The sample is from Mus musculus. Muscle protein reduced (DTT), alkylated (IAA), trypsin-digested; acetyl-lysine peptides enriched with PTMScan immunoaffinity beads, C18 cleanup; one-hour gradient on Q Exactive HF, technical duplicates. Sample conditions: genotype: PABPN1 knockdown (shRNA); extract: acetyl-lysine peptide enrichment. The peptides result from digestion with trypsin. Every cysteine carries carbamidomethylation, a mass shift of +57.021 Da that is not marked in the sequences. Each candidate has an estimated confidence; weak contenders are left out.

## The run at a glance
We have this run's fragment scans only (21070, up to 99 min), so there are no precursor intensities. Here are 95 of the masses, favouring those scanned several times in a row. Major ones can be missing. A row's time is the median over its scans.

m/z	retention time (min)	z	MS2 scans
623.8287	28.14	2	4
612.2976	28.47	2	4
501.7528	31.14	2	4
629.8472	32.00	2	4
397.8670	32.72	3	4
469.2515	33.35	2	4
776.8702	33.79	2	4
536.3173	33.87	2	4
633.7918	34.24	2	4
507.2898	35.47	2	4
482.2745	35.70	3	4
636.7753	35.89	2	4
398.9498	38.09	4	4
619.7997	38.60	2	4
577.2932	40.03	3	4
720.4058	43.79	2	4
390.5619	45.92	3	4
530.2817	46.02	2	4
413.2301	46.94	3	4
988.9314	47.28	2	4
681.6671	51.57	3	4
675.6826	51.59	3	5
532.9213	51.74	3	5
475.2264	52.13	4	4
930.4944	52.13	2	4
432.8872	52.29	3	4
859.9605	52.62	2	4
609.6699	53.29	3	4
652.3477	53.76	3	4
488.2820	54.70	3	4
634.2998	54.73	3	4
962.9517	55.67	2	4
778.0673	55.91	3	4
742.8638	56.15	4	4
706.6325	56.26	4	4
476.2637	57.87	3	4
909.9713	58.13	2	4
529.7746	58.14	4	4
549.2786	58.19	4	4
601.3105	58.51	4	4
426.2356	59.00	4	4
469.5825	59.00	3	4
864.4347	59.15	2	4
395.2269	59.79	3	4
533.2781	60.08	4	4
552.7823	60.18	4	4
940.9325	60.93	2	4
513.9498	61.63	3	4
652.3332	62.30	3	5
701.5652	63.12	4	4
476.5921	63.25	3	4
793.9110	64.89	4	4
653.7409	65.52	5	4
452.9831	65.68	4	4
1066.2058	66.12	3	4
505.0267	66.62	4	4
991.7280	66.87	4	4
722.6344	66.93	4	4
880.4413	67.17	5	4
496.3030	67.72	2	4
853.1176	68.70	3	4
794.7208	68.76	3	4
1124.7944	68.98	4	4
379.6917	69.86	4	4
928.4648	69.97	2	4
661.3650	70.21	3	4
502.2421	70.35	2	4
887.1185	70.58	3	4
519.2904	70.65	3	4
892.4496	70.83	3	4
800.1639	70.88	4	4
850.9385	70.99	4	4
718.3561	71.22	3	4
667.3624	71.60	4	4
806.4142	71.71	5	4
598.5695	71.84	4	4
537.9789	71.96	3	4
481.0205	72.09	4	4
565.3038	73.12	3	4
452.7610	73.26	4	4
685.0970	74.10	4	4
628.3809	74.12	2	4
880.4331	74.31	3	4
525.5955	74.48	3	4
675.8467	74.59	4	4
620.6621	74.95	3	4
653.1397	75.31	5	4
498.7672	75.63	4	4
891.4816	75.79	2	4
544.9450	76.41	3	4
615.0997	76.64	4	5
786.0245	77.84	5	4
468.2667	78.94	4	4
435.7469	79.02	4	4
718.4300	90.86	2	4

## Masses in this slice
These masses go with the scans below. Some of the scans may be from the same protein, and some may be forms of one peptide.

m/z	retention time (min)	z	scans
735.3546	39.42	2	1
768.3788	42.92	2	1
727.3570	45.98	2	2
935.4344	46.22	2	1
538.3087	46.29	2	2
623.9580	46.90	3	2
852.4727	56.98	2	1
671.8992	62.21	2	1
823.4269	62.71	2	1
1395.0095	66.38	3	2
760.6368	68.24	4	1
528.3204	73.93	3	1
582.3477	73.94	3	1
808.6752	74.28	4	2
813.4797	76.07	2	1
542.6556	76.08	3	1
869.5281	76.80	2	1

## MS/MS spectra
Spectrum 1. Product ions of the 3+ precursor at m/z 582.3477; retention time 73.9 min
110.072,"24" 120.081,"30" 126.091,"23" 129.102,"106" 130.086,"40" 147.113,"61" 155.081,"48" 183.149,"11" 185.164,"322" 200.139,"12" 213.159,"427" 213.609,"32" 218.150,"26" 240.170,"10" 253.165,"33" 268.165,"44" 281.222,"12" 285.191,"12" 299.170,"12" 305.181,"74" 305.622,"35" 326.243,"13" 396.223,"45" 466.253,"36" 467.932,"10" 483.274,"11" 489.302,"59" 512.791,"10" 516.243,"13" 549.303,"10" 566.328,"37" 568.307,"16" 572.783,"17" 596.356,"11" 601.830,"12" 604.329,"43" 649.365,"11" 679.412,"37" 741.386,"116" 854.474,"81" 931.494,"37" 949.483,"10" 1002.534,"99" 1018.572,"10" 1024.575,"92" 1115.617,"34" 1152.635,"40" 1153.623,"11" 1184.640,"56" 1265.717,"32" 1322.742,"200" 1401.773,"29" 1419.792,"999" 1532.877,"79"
Top hit: VLLPGLQK(ac)LHDALSAK (99%)
Fragment ions:
110.072,"24"[immonium H] 120.081,"30"[?] 126.091,"23"[immonium K(ac)-NH3] 129.102,"106"[y1-H2O] 130.086,"40"[y1-NH3] 147.113,"61"[y1] 155.081,"48"[PG internal] 183.149,"11"[?] 185.164,"322"[a2] 200.139,"12"[y2-H2O] 213.159,"427"[b2] 213.609,"32"[?] 218.150,"26"[y2] 240.170,"10"[?] 253.165,"33"[?] 268.165,"44"[LPG internal] 281.222,"12"[?] 285.191,"12"[?] 299.170,"12"[QK(ac) internal] 305.181,"74"[y3] 305.622,"35"[?] 326.243,"13"[b3] 396.223,"45"[PGLQ internal] 466.253,"36"[?] 467.932,"10"[?] 483.274,"11"[?] 489.302,"59"[y5] 512.791,"10"[y9 2+] 516.243,"13"[?] 549.303,"10"[?] 566.328,"37"[PGLQK(ac) internal] 568.307,"16"[y10-NH3 2+] 572.783,"17"[?] 596.356,"11"[?] 601.830,"12"[?] 604.329,"43"[y6] 649.365,"11"[?] 679.412,"37"[PGLQK(ac)L internal] 741.386,"116"[y7] 854.474,"81"[y8] 931.494,"37"[?] 949.483,"10"[?] 1002.534,"99"[?] 1018.572,"10"[?] 1024.575,"92"[y9] 1115.617,"34"[?] 1152.635,"40"[y10] 1153.623,"11"[?] 1184.640,"56"[?] 1265.717,"32"[y11] 1322.742,"200"[y12] 1401.773,"29"[y13-H2O] 1419.792,"999"[y13] 1532.877,"79"[y14]

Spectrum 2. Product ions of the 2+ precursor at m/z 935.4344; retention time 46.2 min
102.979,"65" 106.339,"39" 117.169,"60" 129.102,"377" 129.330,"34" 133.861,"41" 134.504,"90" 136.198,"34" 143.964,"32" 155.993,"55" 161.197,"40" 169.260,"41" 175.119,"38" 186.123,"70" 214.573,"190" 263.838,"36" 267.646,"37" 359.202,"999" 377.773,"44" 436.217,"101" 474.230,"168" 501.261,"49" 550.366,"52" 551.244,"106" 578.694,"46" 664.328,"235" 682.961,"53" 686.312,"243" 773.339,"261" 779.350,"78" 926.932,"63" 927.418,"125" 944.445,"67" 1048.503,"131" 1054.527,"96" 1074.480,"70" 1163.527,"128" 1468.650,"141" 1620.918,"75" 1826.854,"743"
Top hit: SGKYDLDFK(ac)SPDDPSR selected as M+1 (95%)
Fragment ions:
102.979,"65"[?] 106.339,"39"[?] 117.169,"60"[?] 129.102,"377"[?] 129.330,"34"[?] 133.861,"41"[?] 134.504,"90"[?] 136.198,"34"[?] 143.964,"32"[?] 155.993,"55"[?] 161.197,"40"[?] 169.260,"41"[?] 175.119,"38"[y1] 186.123,"70"[GK internal] 214.573,"190"[?] 263.838,"36"[?] 267.646,"37"[?] 359.202,"999"[y3] 377.773,"44"[?] 436.217,"101"[b4] 474.230,"168"[y4] 501.261,"49"[?] 550.366,"52"[?] 551.244,"106"[b5] 578.694,"46"[?] 664.328,"235"[b6] 682.961,"53"[?] 686.312,"243"[y6] 773.339,"261"[y7] 779.350,"78"[b7] 926.932,"63"[?] 927.418,"125"[?] 944.445,"67"[?] 1048.503,"131"[?] 1054.527,"96"[?] 1074.480,"70"[?] 1163.527,"128"[?] 1468.650,"141"[?] 1620.918,"75"[?] 1826.854,"743"[?]

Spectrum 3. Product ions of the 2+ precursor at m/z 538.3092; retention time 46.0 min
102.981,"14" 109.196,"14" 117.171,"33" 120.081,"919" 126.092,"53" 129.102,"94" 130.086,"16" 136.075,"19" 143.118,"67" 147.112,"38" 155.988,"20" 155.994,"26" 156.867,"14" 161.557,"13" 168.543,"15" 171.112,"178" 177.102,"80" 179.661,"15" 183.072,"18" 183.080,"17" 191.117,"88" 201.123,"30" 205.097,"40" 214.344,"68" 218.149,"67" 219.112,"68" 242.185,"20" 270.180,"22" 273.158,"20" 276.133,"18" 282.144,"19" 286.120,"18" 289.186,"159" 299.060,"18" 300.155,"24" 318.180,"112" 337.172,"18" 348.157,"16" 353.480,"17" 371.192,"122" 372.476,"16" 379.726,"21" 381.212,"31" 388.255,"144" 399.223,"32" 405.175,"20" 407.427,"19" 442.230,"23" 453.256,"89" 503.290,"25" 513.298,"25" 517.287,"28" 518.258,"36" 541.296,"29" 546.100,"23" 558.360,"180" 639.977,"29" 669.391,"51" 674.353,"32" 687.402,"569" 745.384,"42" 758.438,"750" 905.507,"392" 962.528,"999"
Top hit: IGFAEK(ac)VAAK (99%)
Fragment ions:
102.981,"14"[?] 109.196,"14"[?] 117.171,"33"[?] 120.081,"919"[immonium F] 126.092,"53"[immonium K(ac)-NH3] 129.102,"94"[y1-H2O] 130.086,"16"[y1-NH3] 136.075,"19"[?] 143.118,"67"[a2] 147.112,"38"[y1] 155.988,"20"[?] 155.994,"26"[?] 156.867,"14"[?] 161.557,"13"[?] 168.543,"15"[?] 171.112,"178"[b2] 177.102,"80"[GF-CO internal] 179.661,"15"[?] 183.072,"18"[?] 183.080,"17"[?] 191.117,"88"[FA-CO internal] 201.123,"30"[y2-NH3] 205.097,"40"[GF internal] 214.344,"68"[?] 218.149,"67"[y2] 219.112,"68"[FA internal] 242.185,"20"[K(ac)V-CO internal] 270.180,"22"[K(ac)V internal] 273.158,"20"[?] 276.133,"18"[GFA internal] 282.144,"19"[EK(ac)-H2O internal] 286.120,"18"[?] 289.186,"159"[y3] 299.060,"18"[?] 300.155,"24"[EK(ac) internal] 318.180,"112"[b3] 337.172,"18"[?] 348.157,"16"[FAE internal] 353.480,"17"[?] 371.192,"122"[AEK(ac) internal] 372.476,"16"[?] 379.726,"21"[y7 2+] 381.212,"31"[EK(ac)V-H2O internal] 388.255,"144"[y4] 399.223,"32"[EK(ac)V internal] 405.175,"20"[GFAE internal] 407.427,"19"[?] 442.230,"23"[?] 453.256,"89"[y8 2+] 503.290,"25"[?] 513.298,"25"[?] 517.287,"28"[?] 518.258,"36"[b5] 541.296,"29"[?] 546.100,"23"[?] 558.360,"180"[y5] 639.977,"29"[?] 669.391,"51"[y6-H2O] 674.353,"32"[?] 687.402,"569"[y6] 745.384,"42"[?] 758.438,"750"[y7] 905.507,"392"[y8] 962.528,"999"[y9]

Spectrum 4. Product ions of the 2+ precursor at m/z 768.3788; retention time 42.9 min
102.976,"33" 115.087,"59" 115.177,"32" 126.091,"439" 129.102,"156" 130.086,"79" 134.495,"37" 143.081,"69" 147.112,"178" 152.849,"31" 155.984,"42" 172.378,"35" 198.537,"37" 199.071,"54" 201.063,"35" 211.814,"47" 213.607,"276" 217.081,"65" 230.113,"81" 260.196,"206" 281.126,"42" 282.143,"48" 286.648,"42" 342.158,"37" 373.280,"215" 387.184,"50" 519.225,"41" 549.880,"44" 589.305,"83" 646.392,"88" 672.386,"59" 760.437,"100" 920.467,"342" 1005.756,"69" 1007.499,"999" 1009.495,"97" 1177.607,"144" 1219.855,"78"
Top hit: AASEK(ac)SCNCLLLK (99%)
Fragment ions:
102.976,"33"[?] 115.087,"59"[a2] 115.177,"32"[?] 126.091,"439"[immonium K(ac)-NH3] 129.102,"156"[y1-H2O] 130.086,"79"[y1-NH3] 134.495,"37"[?] 143.081,"69"[b2] 147.112,"178"[y1] 152.849,"31"[?] 155.984,"42"[?] 172.378,"35"[?] 198.537,"37"[?] 199.071,"54"[SE-H2O internal] 201.063,"35"[?] 211.814,"47"[?] 213.607,"276"[?] 217.081,"65"[SE internal] 230.113,"81"[b3] 260.196,"206"[y2] 281.126,"42"[?] 282.143,"48"[?] 286.648,"42"[?] 342.158,"37"[?] 373.280,"215"[y3] 387.184,"50"[SEK(ac) internal] 519.225,"41"[?] 549.880,"44"[?] 589.305,"83"[y9 2+] 646.392,"88"[y5] 672.386,"59"[?] 760.437,"100"[y6] 920.467,"342"[y7] 1005.756,"69"[?] 1007.499,"999"[y8] 1009.495,"97"[?] 1177.607,"144"[y9] 1219.855,"78"[?]

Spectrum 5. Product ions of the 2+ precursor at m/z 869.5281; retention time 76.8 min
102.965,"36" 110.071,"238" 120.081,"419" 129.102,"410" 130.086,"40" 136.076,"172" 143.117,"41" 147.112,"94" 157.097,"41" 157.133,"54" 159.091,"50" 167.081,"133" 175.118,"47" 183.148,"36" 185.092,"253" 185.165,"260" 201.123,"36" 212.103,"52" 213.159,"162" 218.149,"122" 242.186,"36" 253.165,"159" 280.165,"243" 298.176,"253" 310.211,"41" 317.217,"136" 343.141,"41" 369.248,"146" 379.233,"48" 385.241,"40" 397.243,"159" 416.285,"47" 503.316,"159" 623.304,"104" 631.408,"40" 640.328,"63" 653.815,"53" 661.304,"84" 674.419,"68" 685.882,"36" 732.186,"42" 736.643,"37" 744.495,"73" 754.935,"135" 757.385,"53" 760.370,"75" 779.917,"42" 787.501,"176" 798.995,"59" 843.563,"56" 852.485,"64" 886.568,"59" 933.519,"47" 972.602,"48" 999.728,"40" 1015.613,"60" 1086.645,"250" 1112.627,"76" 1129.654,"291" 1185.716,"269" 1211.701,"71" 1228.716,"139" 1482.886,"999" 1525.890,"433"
Top hit: VLPSIVNEVLK(carb)SVVAK (90%)
Fragment ions:
102.965,"36"[?] 110.071,"238"[?] 120.081,"419"[?] 129.102,"410"[y1-H2O] 130.086,"40"[y1-NH3] 136.076,"172"[?] 143.117,"41"[?] 147.112,"94"[y1] 157.097,"41"[?] 157.133,"54"[?] 159.091,"50"[?] 167.081,"133"[?] 175.118,"47"[?] 183.148,"36"[?] 185.092,"253"[?] 185.165,"260"[a2] 201.123,"36"[y2-NH3] 212.103,"52"[?] 213.159,"162"[b2] 218.149,"122"[y2] 242.186,"36"[?] 253.165,"159"[?] 280.165,"243"[LPS-H2O internal] 298.176,"253"[LPS internal] 310.211,"41"[b3] 317.217,"136"[y3] 343.141,"41"[?] 369.248,"146"[a4] 379.233,"48"[b4-H2O] 385.241,"40"[?] 397.243,"159"[b4] 416.285,"47"[y4] 503.316,"159"[y5] 623.304,"104"[?] 631.408,"40"[?] 640.328,"63"[PSIVNE internal] 653.815,"53"[?] 661.304,"84"[?] 674.419,"68"[y6] 685.882,"36"[?] 732.186,"42"[?] 736.643,"37"[?] 744.495,"73"[?] 754.935,"135"[y14-NH3 2+] 757.385,"53"[?] 760.370,"75"[?] 779.917,"42"[?] 787.501,"176"[y7] 798.995,"59"[?] 843.563,"56"[?] 852.485,"64"[b8] 886.568,"59"[y8] 933.519,"47"[?] 972.602,"48"[?] 999.728,"40"[?] 1015.613,"60"[y9] 1086.645,"250"[?] 1112.627,"76"[y10-NH3] 1129.654,"291"[y10] 1185.716,"269"[?] 1211.701,"71"[y11-NH3] 1228.716,"139"[y11] 1482.886,"999"[?] 1525.890,"433"[y14]

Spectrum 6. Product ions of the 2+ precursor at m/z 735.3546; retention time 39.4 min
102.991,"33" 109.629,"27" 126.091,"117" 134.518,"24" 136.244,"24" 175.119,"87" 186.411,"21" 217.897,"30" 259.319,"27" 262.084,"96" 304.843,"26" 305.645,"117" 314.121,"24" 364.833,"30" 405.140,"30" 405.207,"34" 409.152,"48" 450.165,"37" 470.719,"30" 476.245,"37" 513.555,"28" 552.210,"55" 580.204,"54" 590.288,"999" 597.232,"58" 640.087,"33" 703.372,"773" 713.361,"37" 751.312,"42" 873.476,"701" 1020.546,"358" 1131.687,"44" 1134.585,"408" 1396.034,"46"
Top hit: STM(ox)NFK(ac)IGGATER (99%)
Fragment ions:
102.991,"33"[?] 109.629,"27"[?] 126.091,"117"[immonium K(ac)-NH3] 134.518,"24"[?] 136.244,"24"[?] 175.119,"87"[y1] 186.411,"21"[?] 217.897,"30"[?] 259.319,"27"[?] 262.084,"96"[M(ox)N internal] 304.843,"26"[?] 305.645,"117"[?] 314.121,"24"[?] 364.833,"30"[?] 405.140,"30"[?] 405.207,"34"[y3] 409.152,"48"[M(ox)NF internal] 450.165,"37"[b4] 470.719,"30"[?] 476.245,"37"[y4] 513.555,"28"[?] 552.210,"55"[?] 580.204,"54"[b5-NH3] 590.288,"999"[y6] 597.232,"58"[b5] 640.087,"33"[?] 703.372,"773"[y7] 713.361,"37"[?] 751.312,"42"[?] 873.476,"701"[y8] 1020.546,"358"[y9] 1131.687,"44"[?] 1134.585,"408"[y10] 1396.034,"46"[?]

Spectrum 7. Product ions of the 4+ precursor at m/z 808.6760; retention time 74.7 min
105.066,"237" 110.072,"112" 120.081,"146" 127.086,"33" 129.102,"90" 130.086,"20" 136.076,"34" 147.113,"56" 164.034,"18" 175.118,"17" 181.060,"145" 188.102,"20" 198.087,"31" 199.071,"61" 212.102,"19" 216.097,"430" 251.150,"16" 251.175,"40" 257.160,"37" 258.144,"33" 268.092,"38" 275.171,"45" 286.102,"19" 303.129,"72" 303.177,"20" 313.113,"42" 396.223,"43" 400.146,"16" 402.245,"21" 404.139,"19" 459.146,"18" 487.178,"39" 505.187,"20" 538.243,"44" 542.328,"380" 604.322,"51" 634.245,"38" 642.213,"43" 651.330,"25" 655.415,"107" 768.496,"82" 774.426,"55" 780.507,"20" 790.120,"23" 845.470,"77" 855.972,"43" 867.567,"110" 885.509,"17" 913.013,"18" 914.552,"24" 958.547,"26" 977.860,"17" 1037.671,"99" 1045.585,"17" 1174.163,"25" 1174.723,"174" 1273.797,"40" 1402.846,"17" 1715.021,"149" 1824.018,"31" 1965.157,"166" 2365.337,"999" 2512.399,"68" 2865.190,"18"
Top hit: SQSSNDTFPTAMHIAAAVEVHK(ac)VLLPGLQK (98%)
Fragment ions:
105.066,"237"[?] 110.072,"112"[immonium H] 120.081,"146"[immonium F] 127.086,"33"[?] 129.102,"90"[y1-H2O] 130.086,"20"[y1-NH3] 136.076,"34"[?] 147.113,"56"[y1] 164.034,"18"[?] 175.118,"17"[?] 181.060,"145"[?] 188.102,"20"[a2] 198.087,"31"[b2-H2O] 199.071,"61"[b2-NH3] 212.102,"19"[?] 216.097,"430"[b2] 251.150,"16"[HI internal] 251.175,"40"[?] 257.160,"37"[y2-H2O] 258.144,"33"[y2-NH3] 268.092,"38"[?] 275.171,"45"[y2] 286.102,"19"[b3-NH3] 303.129,"72"[b3] 303.177,"20"[?] 313.113,"42"[?] 396.223,"43"[PGLQ internal] 400.146,"16"[?] 402.245,"21"[?] 404.139,"19"[SSND internal] 459.146,"18"[?] 487.178,"39"[b5-NH3] 505.187,"20"[?] 538.243,"44"[PTAMH internal] 542.328,"380"[y5] 604.322,"51"[?] 634.245,"38"[?] 642.213,"43"[?] 651.330,"25"[PTAMHI internal] 655.415,"107"[y6] 768.496,"82"[y7] 774.426,"55"[?] 780.507,"20"[?] 790.120,"23"[?] 845.470,"77"[?] 855.972,"43"[?] 867.567,"110"[y8] 885.509,"17"[?] 913.013,"18"[?] 914.552,"24"[y17 2+] 958.547,"26"[?] 977.860,"17"[?] 1037.671,"99"[y9] 1045.585,"17"[?] 1174.163,"25"[y22-H2O 2+] 1174.723,"174"[y10] 1273.797,"40"[y11] 1402.846,"17"[y12] 1715.021,"149"[y16] 1824.018,"31"[?] 1965.157,"166"[y18] 2365.337,"999"[y22] 2512.399,"68"[y23] 2865.190,"18"[?]

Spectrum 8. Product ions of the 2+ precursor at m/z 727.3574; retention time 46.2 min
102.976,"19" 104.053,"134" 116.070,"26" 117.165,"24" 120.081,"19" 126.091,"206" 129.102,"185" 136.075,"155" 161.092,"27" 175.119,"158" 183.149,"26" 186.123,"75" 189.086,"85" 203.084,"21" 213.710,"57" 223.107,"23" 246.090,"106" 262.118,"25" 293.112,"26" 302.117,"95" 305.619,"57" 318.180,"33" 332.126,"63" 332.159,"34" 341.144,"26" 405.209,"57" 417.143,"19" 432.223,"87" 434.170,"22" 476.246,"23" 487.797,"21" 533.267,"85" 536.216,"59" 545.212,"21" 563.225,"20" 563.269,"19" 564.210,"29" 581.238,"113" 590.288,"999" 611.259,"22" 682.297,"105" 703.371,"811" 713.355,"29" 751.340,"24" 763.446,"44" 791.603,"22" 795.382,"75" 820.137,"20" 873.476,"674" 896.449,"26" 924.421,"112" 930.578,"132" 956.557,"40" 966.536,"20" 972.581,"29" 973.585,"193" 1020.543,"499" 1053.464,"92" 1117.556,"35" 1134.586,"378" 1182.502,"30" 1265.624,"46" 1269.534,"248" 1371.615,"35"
Against scan 6, this peptide measures about 15.99 Da lighter. Recurring here: that scan's y1, y3, y4, y6, y7, y8, y9 and y10. Moved by the same mass: scan 6's b4 to 434.170, b5 to 581.238.
Top hit: STMNFK(ac)IGGATER (99%)
Fragment ions:
102.976,"19"[?] 104.053,"134"[immonium M] 116.070,"26"[?] 117.165,"24"[?] 120.081,"19"[immonium F] 126.091,"206"[immonium K(ac)-NH3] 129.102,"185"[?] 136.075,"155"[?] 161.092,"27"[a2] 175.119,"158"[y1] 183.149,"26"[?] 186.123,"75"[?] 189.086,"85"[b2] 203.084,"21"[?] 213.710,"57"[?] 223.107,"23"[?] 246.090,"106"[MN internal] 262.118,"25"[NF internal] 293.112,"26"[?] 302.117,"95"[b3-H2O] 305.619,"57"[?] 318.180,"33"[FK(ac) internal] 332.126,"63"[?] 332.159,"34"[?] 341.144,"26"[?] 405.209,"57"[y3] 417.143,"19"[b4-NH3] 432.223,"87"[NFK(ac) internal] 434.170,"22"[b4] 476.246,"23"[y4] 487.797,"21"[?] 533.267,"85"[y5] 536.216,"59"[?] 545.212,"21"[?] 563.225,"20"[b5-H2O] 563.269,"19"[?] 564.210,"29"[b5-NH3] 581.238,"113"[b5] 590.288,"999"[y6] 611.259,"22"[?] 682.297,"105"[?] 703.371,"811"[y7] 713.355,"29"[?] 751.340,"24"[b6] 763.446,"44"[?] 791.603,"22"[?] 795.382,"75"[?] 820.137,"20"[?] 873.476,"674"[y8] 896.449,"26"[?] 924.421,"112"[?] 930.578,"132"[?] 956.557,"40"[?] 966.536,"20"[?] 972.581,"29"[?] 973.585,"193"[?] 1020.543,"499"[y9] 1053.464,"92"[?] 1117.556,"35"[y10-NH3] 1134.586,"378"[y10] 1182.502,"30"[?] 1265.624,"46"[y11] 1269.534,"248"[?] 1371.615,"35"[?]

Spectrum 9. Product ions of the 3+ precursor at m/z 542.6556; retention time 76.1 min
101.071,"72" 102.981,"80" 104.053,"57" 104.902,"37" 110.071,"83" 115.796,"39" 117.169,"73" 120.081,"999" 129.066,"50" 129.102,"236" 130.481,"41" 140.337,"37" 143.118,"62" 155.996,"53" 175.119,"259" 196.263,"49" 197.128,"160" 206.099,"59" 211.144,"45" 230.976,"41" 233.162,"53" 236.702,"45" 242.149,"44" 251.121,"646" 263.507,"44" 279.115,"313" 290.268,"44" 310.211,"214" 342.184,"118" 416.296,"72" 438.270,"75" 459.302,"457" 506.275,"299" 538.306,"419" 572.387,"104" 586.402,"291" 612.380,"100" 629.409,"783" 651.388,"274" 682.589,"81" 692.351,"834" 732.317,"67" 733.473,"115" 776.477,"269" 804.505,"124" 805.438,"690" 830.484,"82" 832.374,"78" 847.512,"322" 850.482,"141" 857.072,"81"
Top hit: MPIPVIQAFGILK(carb)R (90%)
Fragment ions:
101.071,"72"[immonium Q] 102.981,"80"[?] 104.053,"57"[immonium M] 104.902,"37"[?] 110.071,"83"[?] 115.796,"39"[?] 117.169,"73"[?] 120.081,"999"[immonium F] 129.066,"50"[?] 129.102,"236"[?] 130.481,"41"[?] 140.337,"37"[?] 143.118,"62"[?] 155.996,"53"[?] 175.119,"259"[y1] 196.263,"49"[?] 197.128,"160"[PV internal] 206.099,"59"[?] 211.144,"45"[PI internal] 230.976,"41"[?] 233.162,"53"[?] 236.702,"45"[?] 242.149,"44"[IQ internal] 251.121,"646"[?] 263.507,"44"[?] 279.115,"313"[?] 290.268,"44"[?] 310.211,"214"[IPV internal] 342.184,"118"[b3] 416.296,"72"[?] 438.270,"75"[PVIQ internal] 459.302,"457"[y3] 506.275,"299"[?] 538.306,"419"[b5] 572.387,"104"[y4] 586.402,"291"[?] 612.380,"100"[y5-NH3] 629.409,"783"[y5] 651.388,"274"[b6] 682.589,"81"[?] 692.351,"834"[?] 732.317,"67"[?] 733.473,"115"[?] 776.477,"269"[y6] 804.505,"124"[?] 805.438,"690"[?] 830.484,"82"[y7-NH3] 832.374,"78"[?] 847.512,"322"[y7] 850.482,"141"[b8] 857.072,"81"[?]

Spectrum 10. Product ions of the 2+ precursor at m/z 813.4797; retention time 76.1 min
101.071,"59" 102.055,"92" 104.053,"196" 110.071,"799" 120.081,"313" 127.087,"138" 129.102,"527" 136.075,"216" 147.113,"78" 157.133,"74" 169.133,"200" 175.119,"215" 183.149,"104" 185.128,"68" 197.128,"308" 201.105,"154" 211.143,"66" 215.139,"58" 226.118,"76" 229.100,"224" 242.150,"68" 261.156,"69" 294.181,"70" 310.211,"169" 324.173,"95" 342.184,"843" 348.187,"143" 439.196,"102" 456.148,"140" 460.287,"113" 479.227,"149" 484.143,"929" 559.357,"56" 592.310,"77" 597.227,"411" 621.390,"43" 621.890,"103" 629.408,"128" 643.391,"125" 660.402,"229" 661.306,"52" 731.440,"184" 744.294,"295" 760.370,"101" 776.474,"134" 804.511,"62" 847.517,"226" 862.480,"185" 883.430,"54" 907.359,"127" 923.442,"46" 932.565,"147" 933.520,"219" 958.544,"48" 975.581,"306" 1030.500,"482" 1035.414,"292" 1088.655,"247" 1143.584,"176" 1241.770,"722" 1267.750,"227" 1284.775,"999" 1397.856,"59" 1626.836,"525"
The same neutral mass as scan 9, in a different charge state and at about the same time. The peaks in common include that scan's b3, y1, y5, y6 and y7.
Top hit: MPIPVIQAFGILK(carb)R (90%)
Fragment ions:
101.071,"59"[immonium Q] 102.055,"92"[?] 104.053,"196"[immonium M] 110.071,"799"[?] 120.081,"313"[immonium F] 127.087,"138"[?] 129.102,"527"[?] 136.075,"216"[?] 147.113,"78"[?] 157.133,"74"[?] 169.133,"200"[?] 175.119,"215"[y1] 183.149,"104"[?] 185.128,"68"[?] 197.128,"308"[?] 201.105,"154"[a2] 211.143,"66"[?] 215.139,"58"[?] 226.118,"76"[?] 229.100,"224"[b2] 242.150,"68"[?] 261.156,"69"[?] 294.181,"70"[?] 310.211,"169"[IPV internal] 324.173,"95"[b3-H2O] 342.184,"843"[b3] 348.187,"143"[?] 439.196,"102"[?] 456.148,"140"[?] 460.287,"113"[?] 479.227,"149"[?] 484.143,"929"[?] 559.357,"56"[?] 592.310,"77"[?] 597.227,"411"[?] 621.390,"43"[?] 621.890,"103"[?] 629.408,"128"[y5] 643.391,"125"[?] 660.402,"229"[?] 661.306,"52"[?] 731.440,"184"[?] 744.294,"295"[?] 760.370,"101"[?] 776.474,"134"[y6] 804.511,"62"[?] 847.517,"226"[y7] 862.480,"185"[?] 883.430,"54"[?] 907.359,"127"[?] 923.442,"46"[?] 932.565,"147"[?] 933.520,"219"[?] 958.544,"48"[y8-NH3] 975.581,"306"[?] 1030.500,"482"[?] 1035.414,"292"[?] 1088.655,"247"[y9] 1143.584,"176"[?] 1241.770,"722"[?] 1267.750,"227"[y11-NH3] 1284.775,"999"[y11] 1397.856,"59"[y12] 1626.836,"525"[?]

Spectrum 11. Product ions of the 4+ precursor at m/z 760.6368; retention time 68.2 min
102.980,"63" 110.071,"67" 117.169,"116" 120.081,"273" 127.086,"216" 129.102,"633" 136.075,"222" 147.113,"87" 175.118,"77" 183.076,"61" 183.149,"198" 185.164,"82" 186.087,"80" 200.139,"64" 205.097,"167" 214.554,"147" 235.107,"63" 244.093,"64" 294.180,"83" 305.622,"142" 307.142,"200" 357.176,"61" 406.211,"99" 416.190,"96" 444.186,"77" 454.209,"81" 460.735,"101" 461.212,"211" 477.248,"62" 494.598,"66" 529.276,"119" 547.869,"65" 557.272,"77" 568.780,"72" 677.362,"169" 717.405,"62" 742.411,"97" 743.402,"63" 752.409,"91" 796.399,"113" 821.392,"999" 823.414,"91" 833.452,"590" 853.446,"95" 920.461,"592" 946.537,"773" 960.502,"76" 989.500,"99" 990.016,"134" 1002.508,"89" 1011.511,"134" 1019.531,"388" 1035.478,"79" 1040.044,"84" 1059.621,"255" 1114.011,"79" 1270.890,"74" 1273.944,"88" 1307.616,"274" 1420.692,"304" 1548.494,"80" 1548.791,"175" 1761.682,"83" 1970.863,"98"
Top hit: LMIEMDGTENKSK(ac)FGANAILGVSLAVCK selected as M+1 (50%); else LMIEMDGTENK(ac)SKFGANAILGVSLAVCK selected as M+1 (35%)
Fragment ions (best match):
102.980,"63"[?] 110.071,"67"[?] 117.169,"116"[?] 120.081,"273"[immonium F] 127.086,"216"[?] 129.102,"633"[y1-H2O] 136.075,"222"[?] 147.113,"87"[y1] 175.118,"77"[?] 183.076,"61"[?] 183.149,"198"[?] 185.164,"82"[?] 186.087,"80"[?] 200.139,"64"[?] 205.097,"167"[?] 214.554,"147"[?] 235.107,"63"[?] 244.093,"64"[?] 294.180,"83"[?] 305.622,"142"[?] 307.142,"200"[y2] 357.176,"61"[?] 406.211,"99"[y3] 416.190,"96"[?] 444.186,"77"[?] 454.209,"81"[?] 460.735,"101"[?] 461.212,"211"[?] 477.248,"62"[y4] 494.598,"66"[?] 529.276,"119"[?] 547.869,"65"[?] 557.272,"77"[?] 568.780,"72"[?] 677.362,"169"[y6] 717.405,"62"[?] 742.411,"97"[?] 743.402,"63"[?] 752.409,"91"[?] 796.399,"113"[?] 821.392,"999"[?] 823.414,"91"[?] 833.452,"590"[y8] 853.446,"95"[?] 920.461,"592"[?] 946.537,"773"[y9] 960.502,"76"[?] 989.500,"99"[?] 990.016,"134"[?] 1002.508,"89"[?] 1011.511,"134"[?] 1019.531,"388"[?] 1035.478,"79"[?] 1040.044,"84"[?] 1059.621,"255"[y10] 1114.011,"79"[?] 1270.890,"74"[?] 1273.944,"88"[?] 1307.616,"274"[?] 1420.692,"304"[?] 1548.494,"80"[?] 1548.791,"175"[?] 1761.682,"83"[?] 1970.863,"98"[?]

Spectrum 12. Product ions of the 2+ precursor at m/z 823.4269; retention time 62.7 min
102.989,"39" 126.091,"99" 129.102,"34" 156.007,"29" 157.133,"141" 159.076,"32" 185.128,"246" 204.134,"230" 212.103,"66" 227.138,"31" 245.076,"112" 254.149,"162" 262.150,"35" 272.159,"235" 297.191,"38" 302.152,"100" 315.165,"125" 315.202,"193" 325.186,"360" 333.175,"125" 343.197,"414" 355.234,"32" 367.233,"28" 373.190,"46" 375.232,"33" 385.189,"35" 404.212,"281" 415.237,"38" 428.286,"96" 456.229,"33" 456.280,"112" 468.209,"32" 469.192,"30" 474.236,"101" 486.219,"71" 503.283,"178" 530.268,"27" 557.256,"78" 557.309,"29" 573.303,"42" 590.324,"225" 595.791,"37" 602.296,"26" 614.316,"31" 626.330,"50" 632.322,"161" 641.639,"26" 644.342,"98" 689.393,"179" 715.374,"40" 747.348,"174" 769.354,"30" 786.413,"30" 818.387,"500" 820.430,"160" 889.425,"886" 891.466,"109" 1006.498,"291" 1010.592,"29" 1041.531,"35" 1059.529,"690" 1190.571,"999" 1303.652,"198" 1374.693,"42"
Top hit: IASAIMK(ac)AADEVAEGK (99%)
Fragment ions:
102.989,"39"[?] 126.091,"99"[immonium K(ac)-NH3] 129.102,"34"[y1-H2O] 156.007,"29"[?] 157.133,"141"[a2] 159.076,"32"[AS internal] 185.128,"246"[b2] 204.134,"230"[y2] 212.103,"66"[?] 227.138,"31"[?] 245.076,"112"[DE internal] 254.149,"162"[b3-H2O] 262.150,"35"[?] 272.159,"235"[b3] 297.191,"38"[?] 302.152,"100"[MK(ac) internal] 315.165,"125"[y3-H2O] 315.202,"193"[a4] 325.186,"360"[b4-H2O] 333.175,"125"[y3] 343.197,"414"[b4] 355.234,"32"[?] 367.233,"28"[?] 373.190,"46"[MK(ac)A internal] 375.232,"33"[?] 385.189,"35"[?] 404.212,"281"[y4] 415.237,"38"[IMK(ac) internal] 428.286,"96"[a5] 456.229,"33"[?] 456.280,"112"[b5] 468.209,"32"[?] 469.192,"30"[?] 474.236,"101"[?] 486.219,"71"[?] 503.283,"178"[y5] 530.268,"27"[y10 2+] 557.256,"78"[?] 557.309,"29"[?] 573.303,"42"[?] 590.324,"225"[?] 595.791,"37"[y11 2+] 602.296,"26"[?] 614.316,"31"[y6-H2O] 626.330,"50"[?] 632.322,"161"[y6] 641.639,"26"[?] 644.342,"98"[?] 689.393,"179"[?] 715.374,"40"[?] 747.348,"174"[y7] 769.354,"30"[?] 786.413,"30"[?] 818.387,"500"[y8] 820.430,"160"[?] 889.425,"886"[y9] 891.466,"109"[?] 1006.498,"291"[?] 1010.592,"29"[?] 1041.531,"35"[?] 1059.529,"690"[y10] 1190.571,"999"[y11] 1303.652,"198"[y12] 1374.693,"42"[y13]

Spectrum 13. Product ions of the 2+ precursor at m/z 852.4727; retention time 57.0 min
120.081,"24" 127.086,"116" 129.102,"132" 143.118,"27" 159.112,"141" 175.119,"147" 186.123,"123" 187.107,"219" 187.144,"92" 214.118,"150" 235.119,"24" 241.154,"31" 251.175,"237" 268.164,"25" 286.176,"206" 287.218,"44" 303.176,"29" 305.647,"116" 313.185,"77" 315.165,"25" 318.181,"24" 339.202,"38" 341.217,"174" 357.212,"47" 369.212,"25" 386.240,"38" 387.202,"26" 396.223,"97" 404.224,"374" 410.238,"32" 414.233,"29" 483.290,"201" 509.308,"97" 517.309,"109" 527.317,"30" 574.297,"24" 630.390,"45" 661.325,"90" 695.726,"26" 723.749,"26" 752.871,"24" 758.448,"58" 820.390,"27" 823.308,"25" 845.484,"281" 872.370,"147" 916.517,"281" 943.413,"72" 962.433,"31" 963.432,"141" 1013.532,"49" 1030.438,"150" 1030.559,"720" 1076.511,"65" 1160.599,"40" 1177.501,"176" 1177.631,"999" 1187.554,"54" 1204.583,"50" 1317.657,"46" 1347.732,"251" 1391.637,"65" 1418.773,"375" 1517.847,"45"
Top hit: SVVAK(ac)FNASQLITQR (99%)
Fragment ions:
120.081,"24"[immonium F] 127.086,"116"[?] 129.102,"132"[?] 143.118,"27"[immonium K(ac)] 159.112,"141"[a2] 175.119,"147"[y1] 186.123,"123"[?] 187.107,"219"[b2] 187.144,"92"[?] 214.118,"150"[?] 235.119,"24"[?] 241.154,"31"[?] 251.175,"237"[?] 268.164,"25"[b3-H2O] 286.176,"206"[b3] 287.218,"44"[?] 303.176,"29"[y2] 305.647,"116"[?] 313.185,"77"[?] 315.165,"25"[?] 318.181,"24"[K(ac)F internal] 339.202,"38"[b4-H2O] 341.217,"174"[VAK(ac) internal] 357.212,"47"[b4] 369.212,"25"[?] 386.240,"38"[?] 387.202,"26"[y3-NH3] 396.223,"97"[?] 404.224,"374"[y3] 410.238,"32"[?] 414.233,"29"[?] 483.290,"201"[?] 509.308,"97"[b5-H2O] 517.309,"109"[y4] 527.317,"30"[b5] 574.297,"24"[?] 630.390,"45"[y5] 661.325,"90"[?] 695.726,"26"[?] 723.749,"26"[?] 752.871,"24"[?] 758.448,"58"[y6] 820.390,"27"[?] 823.308,"25"[?] 845.484,"281"[y7] 872.370,"147"[?] 916.517,"281"[y8] 943.413,"72"[?] 962.433,"31"[?] 963.432,"141"[?] 1013.532,"49"[y9-NH3] 1030.438,"150"[?] 1030.559,"720"[y9] 1076.511,"65"[?] 1160.599,"40"[y10-NH3] 1177.501,"176"[?] 1177.631,"999"[y10] 1187.554,"54"[?] 1204.583,"50"[?] 1317.657,"46"[?] 1347.732,"251"[y11] 1391.637,"65"[?] 1418.773,"375"[y12] 1517.847,"45"[y13]

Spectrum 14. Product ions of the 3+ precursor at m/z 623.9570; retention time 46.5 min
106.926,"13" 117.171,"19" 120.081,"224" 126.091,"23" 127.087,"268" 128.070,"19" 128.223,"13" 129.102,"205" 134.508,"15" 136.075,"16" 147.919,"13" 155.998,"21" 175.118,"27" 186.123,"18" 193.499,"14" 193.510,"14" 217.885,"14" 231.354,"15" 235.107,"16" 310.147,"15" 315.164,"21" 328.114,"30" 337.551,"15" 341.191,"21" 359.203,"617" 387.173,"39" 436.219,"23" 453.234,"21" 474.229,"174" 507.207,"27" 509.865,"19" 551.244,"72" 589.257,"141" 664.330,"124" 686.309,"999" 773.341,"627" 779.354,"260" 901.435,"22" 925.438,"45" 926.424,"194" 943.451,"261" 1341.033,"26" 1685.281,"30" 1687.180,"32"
Top hit: SGKYDLDFK(ac)SPDDPSR selected as M+1 (99%)
Fragment ions:
106.926,"13"[?] 117.171,"19"[?] 120.081,"224"[immonium F] 126.091,"23"[immonium K(ac)-NH3] 127.087,"268"[?] 128.070,"19"[?] 128.223,"13"[?] 129.102,"205"[?] 134.508,"15"[?] 136.075,"16"[immonium Y] 147.919,"13"[?] 155.998,"21"[?] 175.118,"27"[y1] 186.123,"18"[GK internal] 193.499,"14"[?] 193.510,"14"[?] 217.885,"14"[?] 231.354,"15"[?] 235.107,"16"[?] 310.147,"15"[?] 315.164,"21"[?] 328.114,"30"[PDD internal] 337.551,"15"[?] 341.191,"21"[y3-H2O] 359.203,"617"[y3] 387.173,"39"[y7 2+] 436.219,"23"[b4] 453.234,"21"[?] 474.229,"174"[y4] 507.207,"27"[YDLD internal] 509.865,"19"[?] 551.244,"72"[b5] 589.257,"141"[y5] 664.330,"124"[b6] 686.309,"999"[y6] 773.341,"627"[y7] 779.354,"260"[b7] 901.435,"22"[?] 925.438,"45"[y8-H2O] 926.424,"194"[b8] 943.451,"261"[y8] 1341.033,"26"[?] 1685.281,"30"[?] 1687.180,"32"[?]

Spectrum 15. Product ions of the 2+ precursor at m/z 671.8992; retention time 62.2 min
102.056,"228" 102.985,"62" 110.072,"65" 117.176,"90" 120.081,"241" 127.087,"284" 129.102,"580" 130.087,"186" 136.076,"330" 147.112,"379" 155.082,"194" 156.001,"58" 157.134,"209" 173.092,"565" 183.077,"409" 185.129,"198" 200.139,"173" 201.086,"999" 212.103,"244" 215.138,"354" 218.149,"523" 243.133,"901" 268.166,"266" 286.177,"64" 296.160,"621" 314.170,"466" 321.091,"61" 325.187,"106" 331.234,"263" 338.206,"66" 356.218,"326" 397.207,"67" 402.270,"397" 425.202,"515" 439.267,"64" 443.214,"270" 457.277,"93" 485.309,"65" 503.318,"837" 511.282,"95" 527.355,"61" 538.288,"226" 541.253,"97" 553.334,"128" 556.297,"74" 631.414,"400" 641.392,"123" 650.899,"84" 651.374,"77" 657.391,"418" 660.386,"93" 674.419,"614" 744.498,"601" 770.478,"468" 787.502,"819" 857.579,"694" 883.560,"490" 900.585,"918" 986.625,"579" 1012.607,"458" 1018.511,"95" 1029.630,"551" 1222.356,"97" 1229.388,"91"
Top hit: EALELLK(carb)TAIAK (90%)
Fragment ions:
102.056,"228"[a1] 102.985,"62"[?] 110.072,"65"[?] 117.176,"90"[?] 120.081,"241"[?] 127.087,"284"[?] 129.102,"580"[y1-H2O] 130.087,"186"[y1-NH3] 136.076,"330"[?] 147.112,"379"[y1] 155.082,"194"[?] 156.001,"58"[?] 157.134,"209"[AL-CO internal] 173.092,"565"[a2] 183.077,"409"[b2-H2O] 185.129,"198"[AL internal] 200.139,"173"[y2-H2O] 201.086,"999"[b2] 212.103,"244"[?] 215.138,"354"[LE-CO internal] 218.149,"523"[y2] 243.133,"901"[LE internal] 268.166,"266"[?] 286.177,"64"[a3] 296.160,"621"[b3-H2O] 314.170,"466"[b3] 321.091,"61"[?] 325.187,"106"[?] 331.234,"263"[y3] 338.206,"66"[LEL-H2O internal] 356.218,"326"[LEL internal] 397.207,"67"[?] 402.270,"397"[y4] 425.202,"515"[b4-H2O] 439.267,"64"[?] 443.214,"270"[b4] 457.277,"93"[LK(carb)TA internal] 485.309,"65"[y5-H2O] 503.318,"837"[y5] 511.282,"95"[?] 527.355,"61"[?] 538.288,"226"[b5-H2O] 541.253,"97"[?] 553.334,"128"[?] 556.297,"74"[b5] 631.414,"400"[?] 641.392,"123"[?] 650.899,"84"[?] 651.374,"77"[b6-H2O] 657.391,"418"[y6-NH3] 660.386,"93"[?] 674.419,"614"[y6] 744.498,"601"[?] 770.478,"468"[y7-NH3] 787.502,"819"[y7] 857.579,"694"[?] 883.560,"490"[y8-NH3] 900.585,"918"[y8] 986.625,"579"[?] 1012.607,"458"[y9-NH3] 1018.511,"95"[?] 1029.630,"551"[y9] 1222.356,"97"[?] 1229.388,"91"[?]

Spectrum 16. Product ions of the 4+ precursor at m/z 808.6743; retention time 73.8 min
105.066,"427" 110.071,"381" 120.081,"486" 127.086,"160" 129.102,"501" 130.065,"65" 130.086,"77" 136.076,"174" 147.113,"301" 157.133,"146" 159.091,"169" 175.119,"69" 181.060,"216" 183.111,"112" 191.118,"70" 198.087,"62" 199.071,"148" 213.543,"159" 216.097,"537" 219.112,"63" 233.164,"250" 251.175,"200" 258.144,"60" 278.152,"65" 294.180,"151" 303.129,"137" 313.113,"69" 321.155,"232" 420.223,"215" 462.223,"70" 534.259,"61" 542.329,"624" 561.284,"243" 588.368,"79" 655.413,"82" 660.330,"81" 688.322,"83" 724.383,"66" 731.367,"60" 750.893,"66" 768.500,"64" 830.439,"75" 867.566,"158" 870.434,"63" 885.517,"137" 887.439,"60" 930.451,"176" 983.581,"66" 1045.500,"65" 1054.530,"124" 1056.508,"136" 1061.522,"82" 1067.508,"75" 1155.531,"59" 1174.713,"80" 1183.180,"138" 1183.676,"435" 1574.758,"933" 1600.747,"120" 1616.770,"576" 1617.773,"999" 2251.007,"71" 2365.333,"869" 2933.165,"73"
The same precursor as scan 7. Shared peaks include scan 7's b2, b3, y1, y5, y6, y7, y8 and y22.
Top hit: SQSSNDTFPTAMHIAAAVEVHK(ac)VLLPGLQK (90%)
Fragment ions:
105.066,"427"[?] 110.071,"381"[immonium H] 120.081,"486"[immonium F] 127.086,"160"[?] 129.102,"501"[y1-H2O] 130.065,"65"[?] 130.086,"77"[y1-NH3] 136.076,"174"[?] 147.113,"301"[y1] 157.133,"146"[?] 159.091,"169"[?] 175.119,"69"[?] 181.060,"216"[?] 183.111,"112"[?] 191.118,"70"[?] 198.087,"62"[b2-H2O] 199.071,"148"[b2-NH3] 213.543,"159"[?] 216.097,"537"[b2] 219.112,"63"[?] 233.164,"250"[?] 251.175,"200"[?] 258.144,"60"[y2-NH3] 278.152,"65"[?] 294.180,"151"[?] 303.129,"137"[b3] 313.113,"69"[?] 321.155,"232"[?] 420.223,"215"[?] 462.223,"70"[?] 534.259,"61"[?] 542.329,"624"[y5] 561.284,"243"[?] 588.368,"79"[?] 655.413,"82"[y6] 660.330,"81"[?] 688.322,"83"[?] 724.383,"66"[?] 731.367,"60"[?] 750.893,"66"[?] 768.500,"64"[y7] 830.439,"75"[?] 867.566,"158"[y8] 870.434,"63"[?] 885.517,"137"[?] 887.439,"60"[?] 930.451,"176"[?] 983.581,"66"[?] 1045.500,"65"[?] 1054.530,"124"[?] 1056.508,"136"[?] 1061.522,"82"[?] 1067.508,"75"[?] 1155.531,"59"[?] 1174.713,"80"[?] 1183.180,"138"[y22 2+] 1183.676,"435"[?] 1574.758,"933"[?] 1600.747,"120"[?] 1616.770,"576"[?] 1617.773,"999"[?] 2251.007,"71"[?] 2365.333,"869"[y22] 2933.165,"73"[?]

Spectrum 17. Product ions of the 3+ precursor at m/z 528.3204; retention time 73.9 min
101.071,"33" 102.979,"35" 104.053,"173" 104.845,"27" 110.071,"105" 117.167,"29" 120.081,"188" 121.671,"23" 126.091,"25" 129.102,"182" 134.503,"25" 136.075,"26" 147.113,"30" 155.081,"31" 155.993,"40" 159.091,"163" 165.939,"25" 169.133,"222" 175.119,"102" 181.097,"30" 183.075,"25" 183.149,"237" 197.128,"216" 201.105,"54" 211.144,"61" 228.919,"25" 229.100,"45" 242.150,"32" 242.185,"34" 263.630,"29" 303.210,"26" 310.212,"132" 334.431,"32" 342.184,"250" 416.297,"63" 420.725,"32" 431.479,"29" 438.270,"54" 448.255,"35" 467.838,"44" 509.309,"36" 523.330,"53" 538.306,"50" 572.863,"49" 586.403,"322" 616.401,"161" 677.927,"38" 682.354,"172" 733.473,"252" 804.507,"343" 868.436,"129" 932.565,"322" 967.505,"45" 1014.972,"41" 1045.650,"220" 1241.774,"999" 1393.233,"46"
Relative to scan 10, this peptide measures about 43.01 Da lighter. Shared peaks include that scan's b2, b3 and y1. Moved by the same mass: scan 10's y5 to 586.403, y6 to 733.473, y7 to 804.507, y9 to 1045.650, y11 to 1241.774.
Top hit: MPIPVIQAFGILKR (99%)
Fragment ions:
101.071,"33"[immonium Q] 102.979,"35"[?] 104.053,"173"[immonium M] 104.845,"27"[?] 110.071,"105"[?] 117.167,"29"[?] 120.081,"188"[immonium F] 121.671,"23"[?] 126.091,"25"[?] 129.102,"182"[?] 134.503,"25"[?] 136.075,"26"[?] 147.113,"30"[?] 155.081,"31"[?] 155.993,"40"[?] 159.091,"163"[?] 165.939,"25"[?] 169.133,"222"[PV-CO internal] 175.119,"102"[y1] 181.097,"30"[?] 183.075,"25"[?] 183.149,"237"[PI-CO internal] 197.128,"216"[PV internal] 201.105,"54"[a2] 211.144,"61"[PI internal] 228.919,"25"[?] 229.100,"45"[b2] 242.150,"32"[IQ internal] 242.185,"34"[LK internal] 263.630,"29"[?] 303.210,"26"[y2] 310.212,"132"[IPV internal] 334.431,"32"[?] 342.184,"250"[b3] 416.297,"63"[y3] 420.725,"32"[?] 431.479,"29"[?] 438.270,"54"[PVIQ internal] 448.255,"35"[?] 467.838,"44"[?] 509.309,"36"[PVIQA internal] 523.330,"53"[y9 2+] 538.306,"50"[b5] 572.863,"49"[y10 2+] 586.403,"322"[y5] 616.401,"161"[?] 677.927,"38"[y12 2+] 682.354,"172"[?] 733.473,"252"[y6] 804.507,"343"[y7] 868.436,"129"[?] 932.565,"322"[y8] 967.505,"45"[?] 1014.972,"41"[?] 1045.650,"220"[y9] 1241.774,"999"[y11] 1393.233,"46"[?]

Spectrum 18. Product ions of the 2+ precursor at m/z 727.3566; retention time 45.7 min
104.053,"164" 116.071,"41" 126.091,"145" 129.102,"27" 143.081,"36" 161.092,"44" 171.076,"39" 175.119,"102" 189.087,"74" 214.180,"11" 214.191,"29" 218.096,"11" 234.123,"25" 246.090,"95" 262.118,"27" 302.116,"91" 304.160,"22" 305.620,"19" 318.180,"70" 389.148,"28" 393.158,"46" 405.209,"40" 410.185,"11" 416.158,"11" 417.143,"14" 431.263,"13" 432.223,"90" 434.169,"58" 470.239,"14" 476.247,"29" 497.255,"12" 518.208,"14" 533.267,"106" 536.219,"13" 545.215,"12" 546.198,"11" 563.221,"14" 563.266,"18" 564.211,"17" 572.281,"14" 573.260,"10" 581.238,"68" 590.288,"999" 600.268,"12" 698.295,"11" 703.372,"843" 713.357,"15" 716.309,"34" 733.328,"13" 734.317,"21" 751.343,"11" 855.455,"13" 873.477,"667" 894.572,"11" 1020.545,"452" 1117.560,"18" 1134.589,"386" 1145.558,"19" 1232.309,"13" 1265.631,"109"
Same precursor as scan 8 and at about the same time. Recurring here: that scan's y4, y5, y6, y7, y8, y9, y10 and y11.
Top hit: STMNFK(ac)IGGATER (99%)
Fragment ions:
104.053,"164"[immonium M] 116.071,"41"[?] 126.091,"145"[immonium K(ac)-NH3] 129.102,"27"[?] 143.081,"36"[?] 161.092,"44"[a2] 171.076,"39"[b2-H2O] 175.119,"102"[y1] 189.087,"74"[b2] 214.180,"11"[?] 214.191,"29"[?] 218.096,"11"[MN-CO internal] 234.123,"25"[NF-CO internal] 246.090,"95"[MN internal] 262.118,"27"[NF internal] 302.116,"91"[b3-H2O] 304.160,"22"[y2] 305.620,"19"[?] 318.180,"70"[FK(ac) internal] 389.148,"28"[?] 393.158,"46"[MNF internal] 405.209,"40"[y3] 410.185,"11"[?] 416.158,"11"[b4-H2O] 417.143,"14"[b4-NH3] 431.263,"13"[FK(ac)I internal] 432.223,"90"[NFK(ac) internal] 434.169,"58"[b4] 470.239,"14"[?] 476.247,"29"[y4] 497.255,"12"[?] 518.208,"14"[?] 533.267,"106"[y5] 536.219,"13"[?] 545.215,"12"[?] 546.198,"11"[?] 563.221,"14"[?] 563.266,"18"[MNFK(ac) internal] 564.211,"17"[b5-NH3] 572.281,"14"[y6-H2O] 573.260,"10"[y6-NH3] 581.238,"68"[b5] 590.288,"999"[y6] 600.268,"12"[?] 698.295,"11"[?] 703.372,"843"[y7] 713.357,"15"[?] 716.309,"34"[?] 733.328,"13"[b6-H2O] 734.317,"21"[b6-NH3] 751.343,"11"[b6] 855.455,"13"[?] 873.477,"667"[y8] 894.572,"11"[?] 1020.545,"452"[y9] 1117.560,"18"[y10-NH3] 1134.589,"386"[y10] 1145.558,"19"[?] 1232.309,"13"[?] 1265.631,"109"[y11]

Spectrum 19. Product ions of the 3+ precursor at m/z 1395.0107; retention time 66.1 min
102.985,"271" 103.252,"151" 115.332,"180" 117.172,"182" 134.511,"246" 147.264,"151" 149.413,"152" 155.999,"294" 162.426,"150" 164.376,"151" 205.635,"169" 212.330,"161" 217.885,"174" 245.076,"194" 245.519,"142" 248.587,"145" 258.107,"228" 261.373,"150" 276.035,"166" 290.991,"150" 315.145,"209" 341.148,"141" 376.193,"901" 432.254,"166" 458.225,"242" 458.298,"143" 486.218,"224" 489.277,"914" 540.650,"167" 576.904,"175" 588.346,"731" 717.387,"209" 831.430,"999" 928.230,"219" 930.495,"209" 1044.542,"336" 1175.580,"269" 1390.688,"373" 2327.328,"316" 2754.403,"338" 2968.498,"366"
Top hit: AADEVAEGK(ac)LNDHFPLVVWQTGSGTQTNMNVNEVISNR (90%)
Fragment ions:
102.985,"271"[?] 103.252,"151"[?] 115.332,"180"[?] 117.172,"182"[?] 134.511,"246"[?] 147.264,"151"[?] 149.413,"152"[?] 155.999,"294"[?] 162.426,"150"[?] 164.376,"151"[?] 205.635,"169"[?] 212.330,"161"[?] 217.885,"174"[?] 245.076,"194"[DE internal] 245.519,"142"[?] 248.587,"145"[?] 258.107,"228"[b3] 261.373,"150"[?] 276.035,"166"[?] 290.991,"150"[?] 315.145,"209"[WQ internal] 341.148,"141"[?] 376.193,"901"[y3] 432.254,"166"[?] 458.225,"242"[a5] 458.298,"143"[?] 486.218,"224"[b5] 489.277,"914"[y4] 540.650,"167"[?] 576.904,"175"[?] 588.346,"731"[y5] 717.387,"209"[y6] 831.430,"999"[y7] 928.230,"219"[?] 930.495,"209"[y8] 1044.542,"336"[y9] 1175.580,"269"[y10] 1390.688,"373"[?] 2327.328,"316"[?] 2754.403,"338"[?] 2968.498,"366"[?]

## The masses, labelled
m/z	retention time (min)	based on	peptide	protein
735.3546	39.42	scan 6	STM(ox)NFK(ac)IGGATER	Fh
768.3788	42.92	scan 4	AASEK(ac)SCNCLLLK	Eno1
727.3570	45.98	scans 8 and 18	STMNFK(ac)IGGATER	Fh
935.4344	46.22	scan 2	SGKYDLDFK(ac)SPDDPSR selected as M+1	Eno1
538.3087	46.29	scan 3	IGFAEK(ac)VAAK	Fh
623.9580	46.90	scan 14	SGKYDLDFK(ac)SPDDPSR selected as M+1	Eno1
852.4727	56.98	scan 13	SVVAK(ac)FNASQLITQR	Phb2
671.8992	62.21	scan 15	EALELLK(carb)TAIAK	Eno1
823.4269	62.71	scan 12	IASAIMK(ac)AADEVAEGK	Fh
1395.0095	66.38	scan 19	AADEVAEGK(ac)LNDHFPLVVWQTGSGTQTNMNVNEVISNR	Fh
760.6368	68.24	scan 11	LMIEMDGTENKSK(ac)FGANAILGVSLAVCK selected as M+1 (site uncertain)	Eno1
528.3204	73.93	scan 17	MPIPVIQAFGILKR	Fh
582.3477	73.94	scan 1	VLLPGLQK(ac)LHDALSAK	Fh
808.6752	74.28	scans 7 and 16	SQSSNDTFPTAMHIAAAVEVHK(ac)VLLPGLQK	Fh
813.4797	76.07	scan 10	MPIPVIQAFGILK(carb)R	Fh
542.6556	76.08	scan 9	MPIPVIQAFGILK(carb)R	Fh
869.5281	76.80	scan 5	VLPSIVNEVLK(carb)SVVAK	Phb2

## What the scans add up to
- Scans 1, 3, 6, 7, 8, 9, 10, 12, 16, 17, 18 and 19: 7 peptides of Fumarate hydratase, mitochondrial (Fh, P97807). These scans cover residues 72-98, 113-157, 181-218 and 284-293 of its 507 residues.
- Scans 2, 4, 11, 14 and 15: 4 peptides of Alpha-enolase (Eno1, P17182). These scans cover residues 93-120, 222-233, 254-269 and 331-343 of its 434 residues.
- Scans 5 and 13: 2 peptides of Prohibitin-2 (Phb2, O35129). These scans cover residues 132-157 of its 299 residues.